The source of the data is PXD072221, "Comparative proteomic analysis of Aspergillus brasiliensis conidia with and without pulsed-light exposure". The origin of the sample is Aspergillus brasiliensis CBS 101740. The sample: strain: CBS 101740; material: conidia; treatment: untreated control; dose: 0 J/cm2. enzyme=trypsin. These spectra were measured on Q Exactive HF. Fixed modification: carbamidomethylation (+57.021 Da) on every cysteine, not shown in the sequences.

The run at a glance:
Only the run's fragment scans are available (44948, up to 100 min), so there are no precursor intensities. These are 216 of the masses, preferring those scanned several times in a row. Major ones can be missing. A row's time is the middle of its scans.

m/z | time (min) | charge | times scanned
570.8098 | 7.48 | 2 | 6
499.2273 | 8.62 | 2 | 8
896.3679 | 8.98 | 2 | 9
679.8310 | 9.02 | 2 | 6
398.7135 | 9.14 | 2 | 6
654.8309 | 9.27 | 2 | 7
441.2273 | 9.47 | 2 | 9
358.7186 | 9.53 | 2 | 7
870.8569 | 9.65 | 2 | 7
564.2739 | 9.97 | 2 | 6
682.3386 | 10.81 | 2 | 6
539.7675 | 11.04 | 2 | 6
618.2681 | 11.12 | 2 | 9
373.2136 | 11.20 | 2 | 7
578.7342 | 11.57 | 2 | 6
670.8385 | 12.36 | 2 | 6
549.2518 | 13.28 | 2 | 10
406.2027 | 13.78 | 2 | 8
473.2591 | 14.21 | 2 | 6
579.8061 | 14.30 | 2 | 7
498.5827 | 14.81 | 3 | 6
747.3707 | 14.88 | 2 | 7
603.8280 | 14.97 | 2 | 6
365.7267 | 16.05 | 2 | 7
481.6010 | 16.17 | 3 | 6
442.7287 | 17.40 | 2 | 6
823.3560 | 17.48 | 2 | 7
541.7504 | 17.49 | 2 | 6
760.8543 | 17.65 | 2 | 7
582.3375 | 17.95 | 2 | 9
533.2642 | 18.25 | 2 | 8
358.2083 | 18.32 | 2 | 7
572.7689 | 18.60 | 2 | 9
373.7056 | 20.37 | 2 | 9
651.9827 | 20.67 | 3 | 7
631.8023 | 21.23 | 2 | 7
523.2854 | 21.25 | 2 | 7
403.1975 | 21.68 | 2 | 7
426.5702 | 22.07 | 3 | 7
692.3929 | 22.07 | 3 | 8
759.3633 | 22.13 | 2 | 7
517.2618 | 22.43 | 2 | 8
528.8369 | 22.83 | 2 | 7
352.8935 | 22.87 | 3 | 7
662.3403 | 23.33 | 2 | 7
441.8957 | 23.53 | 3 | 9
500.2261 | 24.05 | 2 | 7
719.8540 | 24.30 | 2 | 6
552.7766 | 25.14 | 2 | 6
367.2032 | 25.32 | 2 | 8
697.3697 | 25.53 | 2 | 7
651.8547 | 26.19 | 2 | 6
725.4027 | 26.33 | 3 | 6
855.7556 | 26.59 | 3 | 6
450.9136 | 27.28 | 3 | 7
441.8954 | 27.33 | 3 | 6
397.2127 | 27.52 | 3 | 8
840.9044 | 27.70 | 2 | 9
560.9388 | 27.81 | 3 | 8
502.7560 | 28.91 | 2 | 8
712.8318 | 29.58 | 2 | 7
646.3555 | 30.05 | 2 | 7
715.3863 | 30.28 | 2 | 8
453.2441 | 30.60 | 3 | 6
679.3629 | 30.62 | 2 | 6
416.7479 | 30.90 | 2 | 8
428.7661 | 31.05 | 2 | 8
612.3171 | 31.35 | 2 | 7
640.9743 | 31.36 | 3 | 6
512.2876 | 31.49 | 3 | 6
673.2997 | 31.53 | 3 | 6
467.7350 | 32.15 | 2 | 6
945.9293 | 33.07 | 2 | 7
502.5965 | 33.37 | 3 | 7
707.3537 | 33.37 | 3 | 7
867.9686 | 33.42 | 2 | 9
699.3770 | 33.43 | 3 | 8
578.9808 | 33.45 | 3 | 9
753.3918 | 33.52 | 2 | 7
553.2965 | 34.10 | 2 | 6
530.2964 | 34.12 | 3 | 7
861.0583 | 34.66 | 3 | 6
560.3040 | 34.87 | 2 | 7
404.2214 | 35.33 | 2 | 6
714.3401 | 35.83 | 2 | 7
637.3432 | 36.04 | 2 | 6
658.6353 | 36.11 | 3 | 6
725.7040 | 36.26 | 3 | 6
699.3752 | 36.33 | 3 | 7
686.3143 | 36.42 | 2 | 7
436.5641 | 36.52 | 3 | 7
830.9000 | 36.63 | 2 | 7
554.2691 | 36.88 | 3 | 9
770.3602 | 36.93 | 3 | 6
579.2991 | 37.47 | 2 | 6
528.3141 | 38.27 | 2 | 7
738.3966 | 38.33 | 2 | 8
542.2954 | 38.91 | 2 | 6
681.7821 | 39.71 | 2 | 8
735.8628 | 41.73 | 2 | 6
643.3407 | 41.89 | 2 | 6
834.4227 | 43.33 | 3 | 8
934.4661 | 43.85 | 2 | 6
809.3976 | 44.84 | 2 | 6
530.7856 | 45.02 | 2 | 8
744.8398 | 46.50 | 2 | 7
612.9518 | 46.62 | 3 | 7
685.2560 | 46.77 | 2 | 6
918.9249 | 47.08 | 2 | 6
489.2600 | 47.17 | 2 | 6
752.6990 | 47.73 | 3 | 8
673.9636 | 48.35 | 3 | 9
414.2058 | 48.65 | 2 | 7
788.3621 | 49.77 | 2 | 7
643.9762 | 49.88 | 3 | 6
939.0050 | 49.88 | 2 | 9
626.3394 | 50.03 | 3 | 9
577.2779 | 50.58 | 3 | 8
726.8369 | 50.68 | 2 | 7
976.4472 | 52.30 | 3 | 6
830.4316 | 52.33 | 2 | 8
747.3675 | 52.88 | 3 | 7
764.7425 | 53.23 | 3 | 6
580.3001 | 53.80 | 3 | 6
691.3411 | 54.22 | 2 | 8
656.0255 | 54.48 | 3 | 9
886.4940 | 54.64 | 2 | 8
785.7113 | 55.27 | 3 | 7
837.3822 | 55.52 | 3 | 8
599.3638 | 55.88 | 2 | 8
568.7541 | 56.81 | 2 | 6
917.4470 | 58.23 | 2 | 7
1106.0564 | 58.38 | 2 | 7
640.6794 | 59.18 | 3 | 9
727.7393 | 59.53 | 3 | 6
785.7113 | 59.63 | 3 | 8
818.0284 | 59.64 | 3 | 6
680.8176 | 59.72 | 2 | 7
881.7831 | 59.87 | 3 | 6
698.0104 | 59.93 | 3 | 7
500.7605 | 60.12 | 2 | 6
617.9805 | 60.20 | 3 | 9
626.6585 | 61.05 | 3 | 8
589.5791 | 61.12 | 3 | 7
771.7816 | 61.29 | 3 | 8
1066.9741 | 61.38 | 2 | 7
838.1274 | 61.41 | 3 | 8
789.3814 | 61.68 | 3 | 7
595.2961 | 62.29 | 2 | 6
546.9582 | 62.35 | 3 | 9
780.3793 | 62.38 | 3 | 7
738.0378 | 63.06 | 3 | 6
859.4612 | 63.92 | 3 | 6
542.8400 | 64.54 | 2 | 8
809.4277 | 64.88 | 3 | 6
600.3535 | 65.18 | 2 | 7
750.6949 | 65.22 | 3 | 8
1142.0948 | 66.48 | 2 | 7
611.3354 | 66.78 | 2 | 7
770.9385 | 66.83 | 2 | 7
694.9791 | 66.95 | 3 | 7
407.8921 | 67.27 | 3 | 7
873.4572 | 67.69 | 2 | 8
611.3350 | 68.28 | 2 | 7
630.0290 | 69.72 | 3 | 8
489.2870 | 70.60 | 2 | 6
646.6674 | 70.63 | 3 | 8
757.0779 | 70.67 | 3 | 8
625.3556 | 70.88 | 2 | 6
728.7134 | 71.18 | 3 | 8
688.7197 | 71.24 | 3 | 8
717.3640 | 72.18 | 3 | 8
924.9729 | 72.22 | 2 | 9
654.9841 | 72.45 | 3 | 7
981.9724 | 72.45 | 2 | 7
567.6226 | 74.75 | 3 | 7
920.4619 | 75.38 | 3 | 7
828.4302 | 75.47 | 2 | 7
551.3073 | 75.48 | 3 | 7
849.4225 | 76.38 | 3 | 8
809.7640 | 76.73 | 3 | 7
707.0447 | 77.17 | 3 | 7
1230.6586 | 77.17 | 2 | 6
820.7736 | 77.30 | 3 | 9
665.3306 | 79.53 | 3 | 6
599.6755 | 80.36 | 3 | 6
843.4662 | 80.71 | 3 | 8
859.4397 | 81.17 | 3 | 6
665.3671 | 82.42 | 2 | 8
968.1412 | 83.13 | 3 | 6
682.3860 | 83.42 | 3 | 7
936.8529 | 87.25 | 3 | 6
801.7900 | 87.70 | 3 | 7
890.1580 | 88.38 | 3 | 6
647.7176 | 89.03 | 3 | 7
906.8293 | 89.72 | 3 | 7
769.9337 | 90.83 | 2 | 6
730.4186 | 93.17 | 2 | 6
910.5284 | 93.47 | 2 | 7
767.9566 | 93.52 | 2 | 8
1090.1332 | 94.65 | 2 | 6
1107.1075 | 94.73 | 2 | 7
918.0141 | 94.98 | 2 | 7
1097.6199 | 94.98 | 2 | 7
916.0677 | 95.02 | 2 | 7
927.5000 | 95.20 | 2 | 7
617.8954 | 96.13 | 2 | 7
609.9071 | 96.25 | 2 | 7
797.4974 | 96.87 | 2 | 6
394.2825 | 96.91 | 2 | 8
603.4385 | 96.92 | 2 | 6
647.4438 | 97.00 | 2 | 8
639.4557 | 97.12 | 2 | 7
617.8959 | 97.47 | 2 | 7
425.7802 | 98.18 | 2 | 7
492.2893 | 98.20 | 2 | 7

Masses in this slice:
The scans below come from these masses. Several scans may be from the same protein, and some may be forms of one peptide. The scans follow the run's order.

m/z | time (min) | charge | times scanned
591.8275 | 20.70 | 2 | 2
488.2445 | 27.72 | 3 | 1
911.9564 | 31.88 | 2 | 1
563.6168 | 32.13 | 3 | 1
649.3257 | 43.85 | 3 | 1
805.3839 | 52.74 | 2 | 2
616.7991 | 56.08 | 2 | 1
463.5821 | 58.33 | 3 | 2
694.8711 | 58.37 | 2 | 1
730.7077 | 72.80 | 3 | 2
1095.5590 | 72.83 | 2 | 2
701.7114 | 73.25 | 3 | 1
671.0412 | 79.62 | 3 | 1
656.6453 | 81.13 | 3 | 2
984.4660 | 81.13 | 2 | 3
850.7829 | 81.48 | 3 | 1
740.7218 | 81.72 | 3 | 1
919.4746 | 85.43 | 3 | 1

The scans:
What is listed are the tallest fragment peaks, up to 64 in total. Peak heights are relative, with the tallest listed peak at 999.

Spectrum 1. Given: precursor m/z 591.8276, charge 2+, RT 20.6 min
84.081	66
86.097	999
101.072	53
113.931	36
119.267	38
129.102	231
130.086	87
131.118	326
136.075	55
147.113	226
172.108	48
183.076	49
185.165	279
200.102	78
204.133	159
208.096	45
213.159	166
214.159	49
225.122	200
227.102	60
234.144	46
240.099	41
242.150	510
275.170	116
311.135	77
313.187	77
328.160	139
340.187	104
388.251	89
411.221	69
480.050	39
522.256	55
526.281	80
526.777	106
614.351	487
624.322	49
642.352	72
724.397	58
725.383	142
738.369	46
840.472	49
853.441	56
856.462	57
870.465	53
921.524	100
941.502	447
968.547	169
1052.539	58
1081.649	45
Best hit: IQAQQPELAGK - secure, 99%
From: Polyadenylate-binding protein (ASPBRDRAFT_119992, A0A1L9UU64)
What each peak is: 84.081 K-NH3 immonium | 86.097 L/I immonium | 101.072 Q immonium | 129.102 y1-H2O | 130.086 y1-NH3 | 147.113 y1 | 172.108 internal QA-CO | 200.102 internal QA | 204.133 y2 | 225.122 b2-NH3 | 227.102 internal PE | 242.150 b2 | 275.170 y3 | 313.187 b3 | 328.160 internal QAQ | 340.187 internal PEL | 388.251 y4 | 411.221 internal PELA | 526.281 y10-H2O²⁺ | 526.777 y10-NH3²⁺ | 614.351 y6 | 724.397 y7-H2O | 725.383 y7-NH3 | 853.441 y8-NH3 | 870.465 y8 | 941.502 y9 | 1052.539 y10-NH3

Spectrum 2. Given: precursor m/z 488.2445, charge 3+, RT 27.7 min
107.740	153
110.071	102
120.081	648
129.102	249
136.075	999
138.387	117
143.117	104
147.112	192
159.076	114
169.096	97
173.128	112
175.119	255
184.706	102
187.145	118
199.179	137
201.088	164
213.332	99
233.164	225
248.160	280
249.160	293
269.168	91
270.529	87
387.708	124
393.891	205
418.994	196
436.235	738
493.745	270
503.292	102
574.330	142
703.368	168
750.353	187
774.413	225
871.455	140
Best hit: EAYIDPAEAEKAR - secure, 99%
From: STI1 domain-containing protein (ASPBRDRAFT_420389, A0A1L9U4F9)
What each peak is: 136.075 Y immonium | 169.096 internal PA | 175.119 y1 | 201.088 b2 | 387.708 y7²⁺ | 436.235 y8²⁺ | 493.745 y9²⁺ | 503.292 y4 | 574.330 y5 | 703.368 y6 | 774.413 y7 | 871.455 y8

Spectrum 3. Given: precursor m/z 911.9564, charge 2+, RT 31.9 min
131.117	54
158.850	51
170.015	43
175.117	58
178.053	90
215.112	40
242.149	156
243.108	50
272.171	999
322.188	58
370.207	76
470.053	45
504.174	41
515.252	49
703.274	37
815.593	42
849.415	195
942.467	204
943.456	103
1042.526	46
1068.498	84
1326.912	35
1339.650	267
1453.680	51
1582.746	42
Best hit: IQQNPNSVGQEIQDPR - probable, 90%
From: STI1 domain-containing protein (ASPBRDRAFT_420389, A0A1L9U4F9)
What each peak is: 175.117 y1 | 215.112 internal QN-CO | 242.149 b2 | 243.108 internal QN | 272.171 y2 | 370.207 b3 | 515.252 y4 | 942.467 y8 | 1339.650 y12 | 1453.680 y13

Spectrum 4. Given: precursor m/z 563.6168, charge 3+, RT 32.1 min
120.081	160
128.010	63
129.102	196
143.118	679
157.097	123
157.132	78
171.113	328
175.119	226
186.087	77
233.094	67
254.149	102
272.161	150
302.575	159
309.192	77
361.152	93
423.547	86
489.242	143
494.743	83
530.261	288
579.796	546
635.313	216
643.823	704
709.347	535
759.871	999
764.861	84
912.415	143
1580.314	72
Best hit: GLTMQVAVERDEQGR - secure, 99%
From: Fatty acid synthase subunit beta (ASPBRDRAFT_194025, A0A1L9UV02)
What each peak is: 143.118 a2 | 171.113 b2 | 175.119 y1 | 186.087 internal QG | 233.094 internal TM | 254.149 b3-H2O | 272.161 b3 | 361.152 internal TMQ | 489.242 y4 | 494.743 y8²⁺ | 530.261 y9²⁺ | 579.796 y10²⁺ | 635.313 y11-NH3²⁺ | 643.823 y11²⁺ | 709.347 y12²⁺ | 759.871 y13²⁺

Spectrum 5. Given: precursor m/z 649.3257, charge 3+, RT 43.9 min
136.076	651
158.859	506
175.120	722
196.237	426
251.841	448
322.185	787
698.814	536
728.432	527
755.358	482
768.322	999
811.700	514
Best hit: IAHILANWEKYEDGER via the M+2 peak - probable, 90%
From: Fatty acid synthase subunit beta (ASPBRDRAFT_194025, A0A1L9UV02)
What each peak is: 136.076 Y immonium | 175.120 y1 | 322.185 b3 | 698.814 y11²⁺ | 755.358 y12²⁺ | 768.322 y6

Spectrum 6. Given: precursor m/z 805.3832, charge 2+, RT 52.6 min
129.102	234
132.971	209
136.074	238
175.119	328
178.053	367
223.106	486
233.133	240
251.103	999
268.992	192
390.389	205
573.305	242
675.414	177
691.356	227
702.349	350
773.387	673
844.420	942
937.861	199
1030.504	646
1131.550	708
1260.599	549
Best hit: SYVETWAAENNIGR - secure, 99%
From: Fatty acid synthase subunit beta (ASPBRDRAFT_194025, A0A1L9UV02)
What each peak is: 136.074 Y immonium | 175.119 y1 | 223.106 a2 | 251.103 b2 | 573.305 y5 | 702.349 y6 | 773.387 y7 | 844.420 y8 | 1030.504 y9 | 1131.550 y10 | 1260.599 y11

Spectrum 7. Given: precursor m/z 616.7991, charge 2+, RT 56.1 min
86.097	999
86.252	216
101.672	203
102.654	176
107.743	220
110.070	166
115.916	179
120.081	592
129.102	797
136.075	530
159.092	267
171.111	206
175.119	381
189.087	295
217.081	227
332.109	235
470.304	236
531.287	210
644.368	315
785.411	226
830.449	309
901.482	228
Best hit: SEDAWLENIR - secure, 99%
From: PRP1 splicing factor N-terminal domain-containing protein (ASPBRDRAFT_116606, A0A1L9UV42)
What each peak is: 86.097 L/I immonium | 159.092 W immonium | 175.119 y1 | 189.087 a2 | 217.081 b2 | 332.109 b3 | 531.287 y4 | 644.368 y5 | 830.449 y6 | 901.482 y7

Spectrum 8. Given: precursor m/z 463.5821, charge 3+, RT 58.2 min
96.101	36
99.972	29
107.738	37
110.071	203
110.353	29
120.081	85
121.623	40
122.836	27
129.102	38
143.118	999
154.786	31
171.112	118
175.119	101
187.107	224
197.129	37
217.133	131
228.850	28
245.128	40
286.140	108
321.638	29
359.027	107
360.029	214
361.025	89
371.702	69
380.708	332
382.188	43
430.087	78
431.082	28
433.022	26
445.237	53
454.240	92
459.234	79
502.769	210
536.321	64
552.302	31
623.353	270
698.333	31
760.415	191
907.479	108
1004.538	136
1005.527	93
Best hit: GIDVPFHSTFLR - secure, 99%
From: Fatty acid synthase subunit beta (ASPBRDRAFT_194025, A0A1L9UV02)
What each peak is: 110.071 H immonium | 120.081 F immonium | 143.118 a2 | 171.112 b2 | 175.119 y1 | 197.129 internal VP | 217.133 internal PF-CO | 245.128 internal PF | 286.140 b3 | 371.702 y6-H2O²⁺ | 380.708 y6²⁺ | 382.188 internal PFH | 445.237 y7-H2O²⁺ | 454.240 y7²⁺ | 502.769 y8²⁺ | 536.321 y4 | 552.302 y9²⁺ | 623.353 y5 | 760.415 y6 | 907.479 y7 | 1004.538 y8

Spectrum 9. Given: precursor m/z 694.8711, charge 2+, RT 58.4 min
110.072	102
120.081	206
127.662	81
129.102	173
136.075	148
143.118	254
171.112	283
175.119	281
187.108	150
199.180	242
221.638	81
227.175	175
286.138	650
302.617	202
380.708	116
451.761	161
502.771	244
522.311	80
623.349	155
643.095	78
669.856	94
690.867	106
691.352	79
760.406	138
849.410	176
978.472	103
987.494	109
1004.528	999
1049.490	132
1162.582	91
The same neutral mass as scan 8, in a different charge state and at about the same time. Shared peaks include that scan's b2, b3, y1, y5, y6, y6²⁺, y8 and y8²⁺.
Best hit: GIDVPFHSTFLR - secure, 99%
From: Fatty acid synthase subunit beta (ASPBRDRAFT_194025, A0A1L9UV02)
What each peak is: 110.072 H immonium | 120.081 F immonium | 143.118 a2 | 171.112 b2 | 175.119 y1 | 286.138 b3 | 380.708 y6²⁺ | 502.771 y8²⁺ | 623.349 y5 | 760.406 y6 | 987.494 y8-NH3 | 1004.528 y8

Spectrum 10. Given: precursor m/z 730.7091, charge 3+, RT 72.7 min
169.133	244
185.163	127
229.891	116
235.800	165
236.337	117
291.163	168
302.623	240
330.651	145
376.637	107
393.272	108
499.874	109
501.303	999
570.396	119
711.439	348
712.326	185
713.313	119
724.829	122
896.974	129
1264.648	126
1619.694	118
Best hit: NGTSIEQPVYFENPIPLSGK - uncertain, 60%
From: Fatty acid synthase subunit beta (ASPBRDRAFT_194025, A0A1L9UV02), if the peptide is right
What each peak is: 291.163 y3 | 501.303 y5 | 711.439 y7 | 712.326 b7-H2O | 713.313 b7-NH3 | 1264.648 y11

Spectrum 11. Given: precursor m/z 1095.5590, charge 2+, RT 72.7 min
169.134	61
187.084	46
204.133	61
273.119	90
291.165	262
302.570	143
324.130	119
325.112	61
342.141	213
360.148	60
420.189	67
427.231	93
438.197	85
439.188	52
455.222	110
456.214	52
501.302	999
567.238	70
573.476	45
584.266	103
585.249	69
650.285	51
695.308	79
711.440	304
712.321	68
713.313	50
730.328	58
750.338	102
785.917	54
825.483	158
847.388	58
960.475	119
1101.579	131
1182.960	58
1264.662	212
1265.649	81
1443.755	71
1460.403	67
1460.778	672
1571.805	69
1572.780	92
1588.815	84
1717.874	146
Best hit: NGTSIEQPVYFENPIPLSGK - secure, 99%
From: Fatty acid synthase subunit beta (ASPBRDRAFT_194025, A0A1L9UV02)
What each peak is: 204.133 y2 | 273.119 b3 | 291.165 y3 | 342.141 b4-H2O | 360.148 b4 | 455.222 b5-H2O | 456.214 b5-NH3 | 501.302 y5 | 584.266 b6-H2O | 585.249 b6-NH3 | 711.440 y7 | 712.321 b7-H2O | 713.313 b7-NH3 | 730.328 b7 | 750.338 internal PVYFEN | 785.917 y14-H2O²⁺ | 825.483 y8 | 1101.579 y10 | 1264.662 y11 | 1443.755 y13-NH3 | 1460.778 y13 | 1571.805 y14-NH3 | 1588.815 y14 | 1717.874 y15

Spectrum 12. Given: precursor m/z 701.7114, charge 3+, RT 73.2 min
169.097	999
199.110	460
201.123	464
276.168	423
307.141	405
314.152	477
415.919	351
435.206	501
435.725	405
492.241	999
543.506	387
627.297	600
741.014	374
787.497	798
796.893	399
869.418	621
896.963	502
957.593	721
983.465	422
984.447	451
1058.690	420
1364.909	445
Best hit: ADRHFIENYGLSIIDIVK - probable, 90%
From: Fatty acid synthase subunit beta (ASPBRDRAFT_194025, A0A1L9UV02)
What each peak is: 314.152 b5²⁺ | 492.241 b8²⁺ | 627.297 b5 | 869.418 b7 | 957.593 y9 | 983.465 b8

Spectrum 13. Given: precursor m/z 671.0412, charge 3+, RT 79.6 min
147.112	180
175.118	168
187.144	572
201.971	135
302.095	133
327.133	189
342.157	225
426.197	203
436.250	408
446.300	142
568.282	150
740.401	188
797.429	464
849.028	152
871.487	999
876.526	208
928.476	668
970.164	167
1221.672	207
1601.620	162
Best hit: GFHVSLVGMVLPNDVISVK - probable, 90%
From: Fatty acid synthase subunit beta (ASPBRDRAFT_194025, A0A1L9UV02)
What each peak is: 147.112 y1 | 327.133 internal PND | 342.157 b3 | 426.197 internal PNDV | 436.250 y8²⁺ | 446.300 y4 | 740.401 b7 | 797.429 b8 | 871.487 y8 | 928.476 b9

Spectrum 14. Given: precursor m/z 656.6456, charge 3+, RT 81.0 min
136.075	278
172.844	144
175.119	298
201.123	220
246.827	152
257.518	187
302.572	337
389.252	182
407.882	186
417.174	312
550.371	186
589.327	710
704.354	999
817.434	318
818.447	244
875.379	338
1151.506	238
Best hit: FPGFDIESEELDAETLR - probable, 90%
From: Large ribosomal subunit protein uL18 C-terminal eukaryotes domain-containing protein (ASPBRDRAFT_205847, A0A1L9UQ42)
What each peak is: 175.119 y1 | 389.252 y3 | 417.174 internal PGFD | 589.327 y5 | 704.354 y6 | 817.434 y7 | 875.379 b8-H2O | 1151.506 b10

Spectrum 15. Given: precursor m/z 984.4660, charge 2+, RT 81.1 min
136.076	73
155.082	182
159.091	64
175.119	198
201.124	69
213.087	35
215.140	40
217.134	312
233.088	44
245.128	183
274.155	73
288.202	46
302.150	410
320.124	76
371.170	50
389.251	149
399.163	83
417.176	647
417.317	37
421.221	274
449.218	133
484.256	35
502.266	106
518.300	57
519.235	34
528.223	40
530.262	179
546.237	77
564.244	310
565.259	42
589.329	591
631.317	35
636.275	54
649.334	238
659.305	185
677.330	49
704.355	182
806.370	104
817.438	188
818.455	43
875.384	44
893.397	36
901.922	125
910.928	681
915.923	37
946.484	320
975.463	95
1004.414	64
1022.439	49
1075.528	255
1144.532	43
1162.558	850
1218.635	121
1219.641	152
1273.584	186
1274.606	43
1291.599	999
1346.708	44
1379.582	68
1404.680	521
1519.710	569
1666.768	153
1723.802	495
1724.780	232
Same neutral mass as scan 14, in a different charge state and at about the same time. The peaks in common include scan 14's y1, y3, y5, y6 and y7.
Best hit: FPGFDIESEELDAETLR - secure, 99%
From: Large ribosomal subunit protein uL18 C-terminal eukaryotes domain-containing protein (ASPBRDRAFT_205847, A0A1L9UQ42)
What each peak is: 155.082 internal PG | 175.119 y1 | 215.140 internal TL | 217.134 a2 | 245.128 b2 | 274.155 a3 | 288.202 y2 | 302.150 b3 | 320.124 internal GFD | 389.251 y3 | 417.176 internal PGFD | 421.221 a4 | 449.218 b4 | 530.262 internal PGFDI | 546.237 b5-H2O | 564.244 b5 | 589.329 y5 | 649.334 a6 | 659.305 internal PGFDIE | 677.330 b6 | 704.355 y6 | 806.370 b7 | 817.438 y7 | 875.384 b8-H2O | 893.397 b8 | 901.922 y16-H2O²⁺ | 910.928 y16²⁺ | 946.484 y8 | 975.463 prec-H2O²⁺ | 1022.439 b9 | 1075.528 y9 | 1144.532 y10-H2O | 1162.558 y10 | 1273.584 y11-H2O | 1291.599 y11 | 1379.582 b12 | 1404.680 y12 | 1519.710 y13 | 1666.768 y14 | 1723.802 y15

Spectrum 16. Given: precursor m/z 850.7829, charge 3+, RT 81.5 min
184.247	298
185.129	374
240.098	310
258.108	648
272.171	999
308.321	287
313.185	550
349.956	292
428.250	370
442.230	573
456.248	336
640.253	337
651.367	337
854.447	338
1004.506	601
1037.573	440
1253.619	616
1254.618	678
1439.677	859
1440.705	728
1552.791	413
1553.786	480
Best hit: ALQEVPTSGLLWSESIWHLEPR via the M+2 peak - probable, 90%
From: PRP1 splicing factor N-terminal domain-containing protein (ASPBRDRAFT_116606, A0A1L9UV42)
What each peak is: 185.129 b2 | 240.098 internal QE-H2O | 258.108 internal QE | 272.171 y2 | 313.185 b3 | 442.230 b4 | 456.248 internal PTSGL | 651.367 y5 | 1004.506 y17²⁺ | 1037.573 y8 | 1253.619 y10 | 1254.618 y10 iso1 | 1552.791 y12 | 1553.786 y12 iso1

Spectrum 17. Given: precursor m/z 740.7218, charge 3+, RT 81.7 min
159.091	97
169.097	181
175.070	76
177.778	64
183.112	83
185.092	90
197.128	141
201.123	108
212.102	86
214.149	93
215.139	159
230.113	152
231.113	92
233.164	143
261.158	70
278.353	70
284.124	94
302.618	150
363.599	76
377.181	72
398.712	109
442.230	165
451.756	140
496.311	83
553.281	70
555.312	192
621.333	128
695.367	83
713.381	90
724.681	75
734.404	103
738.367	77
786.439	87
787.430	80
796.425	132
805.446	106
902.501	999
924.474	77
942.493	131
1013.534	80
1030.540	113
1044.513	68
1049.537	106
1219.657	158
Best hit: SPSGLLSATQFTQPALTLMEK - secure, 99%
From: Fatty acid synthase subunit beta (ASPBRDRAFT_194025, A0A1L9UV02)
What each peak is: 169.097 internal PA | 183.112 internal LS-H2O | 185.092 b2 | 197.128 internal LT-H2O | 201.123 internal LS | 212.102 internal TQ-H2O | 215.139 internal LT | 230.113 internal TQ | 377.181 internal TQF | 442.230 b5 | 451.756 y8²⁺ | 496.311 internal PALTL | 555.312 b6 | 621.333 y5 | 695.367 b8-H2O | 713.381 b8 | 734.404 y6 | 787.430 y7-H2O | 796.425 b9-H2O | 805.446 y7 | 902.501 y8 | 924.474 b10-H2O | 942.493 b10 | 1013.534 y9-NH3 | 1030.540 y9

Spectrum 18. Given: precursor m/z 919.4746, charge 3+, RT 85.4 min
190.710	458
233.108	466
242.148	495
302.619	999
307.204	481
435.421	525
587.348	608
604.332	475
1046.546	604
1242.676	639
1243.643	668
Best hit: IQNDPEIM[+15.9949]SILQDPVMQSILQQAK via the M+1 peak - uncertain, 45%
From: STI1 domain-containing protein (ASPBRDRAFT_420389, A0A1L9U4F9), if the peptide is right
What each peak is: 242.148 b2 | 587.348 y5 | 1046.546 y9 | 1242.676 y11

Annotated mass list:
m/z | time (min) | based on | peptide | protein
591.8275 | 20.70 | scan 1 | IQAQQPELAGK | Polyadenylate-binding protein (A0A1L9UU64)
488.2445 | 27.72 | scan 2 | EAYIDPAEAEKAR | STI1 domain-containing protein (A0A1L9U4F9)
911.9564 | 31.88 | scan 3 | IQQNPNSVGQEIQDPR | STI1 domain-containing protein (A0A1L9U4F9)
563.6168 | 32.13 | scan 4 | GLTMQVAVERDEQGR | Fatty acid synthase subunit beta (A0A1L9UV02)
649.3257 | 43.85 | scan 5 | IAHILANWEKYEDGER via the M+2 peak | Fatty acid synthase subunit beta (A0A1L9UV02)
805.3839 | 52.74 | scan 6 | SYVETWAAENNIGR | Fatty acid synthase subunit beta (A0A1L9UV02)
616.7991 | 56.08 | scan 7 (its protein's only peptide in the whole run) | SEDAWLENIR | PRP1 splicing factor N-terminal domain-containing protein (A0A1L9UV42) (rests on one peptide)
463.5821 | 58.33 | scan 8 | GIDVPFHSTFLR | Fatty acid synthase subunit beta (A0A1L9UV02)
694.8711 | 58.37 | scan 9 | GIDVPFHSTFLR | Fatty acid synthase subunit beta (A0A1L9UV02)
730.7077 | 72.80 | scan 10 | NGTSIEQPVYFENPIPLSGK (uncertain) | Fatty acid synthase subunit beta (A0A1L9UV02), if the peptide is right
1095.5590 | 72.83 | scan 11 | NGTSIEQPVYFENPIPLSGK | Fatty acid synthase subunit beta (A0A1L9UV02)
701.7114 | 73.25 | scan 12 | ADRHFIENYGLSIIDIVK | Fatty acid synthase subunit beta (A0A1L9UV02)
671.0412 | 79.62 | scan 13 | GFHVSLVGMVLPNDVISVK | Fatty acid synthase subunit beta (A0A1L9UV02)
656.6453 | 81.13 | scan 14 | FPGFDIESEELDAETLR | Large ribosomal subunit protein uL18 C-terminal eukaryotes domain-containing protein (A0A1L9UQ42)
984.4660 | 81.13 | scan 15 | FPGFDIESEELDAETLR | Large ribosomal subunit protein uL18 C-terminal eukaryotes domain-containing protein (A0A1L9UQ42)
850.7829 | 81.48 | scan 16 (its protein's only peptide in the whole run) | ALQEVPTSGLLWSESIWHLEPR via the M+2 peak | PRP1 splicing factor N-terminal domain-containing protein (A0A1L9UV42) (rests on one peptide)
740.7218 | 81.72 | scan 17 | SPSGLLSATQFTQPALTLMEK | Fatty acid synthase subunit beta (A0A1L9UV02)
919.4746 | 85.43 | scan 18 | IQNDPEIM[+15.9949]SILQDPVMQSILQQAK via the M+1 peak (only a guess) | STI1 domain-containing protein (A0A1L9U4F9), if the peptide is right

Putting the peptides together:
- Scans 2 and 3: 2 peptides of STI1 domain-containing protein (ASPBRDRAFT_420389, A0A1L9U4F9). These scans cover residues 39-54 and 250-262 of its 446 residues. Scan 18 may belong here too.
- Scans 4, 5, 6, 8, 9, 11, 12, 13 and 17: 8 peptides of Fatty acid synthase subunit beta (ASPBRDRAFT_194025, A0A1L9UV02). These scans cover residues 1546-1565, 1617-1630, 1633-1651, 1721-1738, 1794-1814, 1863-1877, 1999-2010 and 2066-2081 of its 2088 residues. Scan 10 may belong here too.
- Scans 7 and 16: 2 peptides of PRP1 splicing factor N-terminal domain-containing protein (ASPBRDRAFT_116606, A0A1L9UV42). These scans cover residues 341-350 and 803-824 of its 939 residues.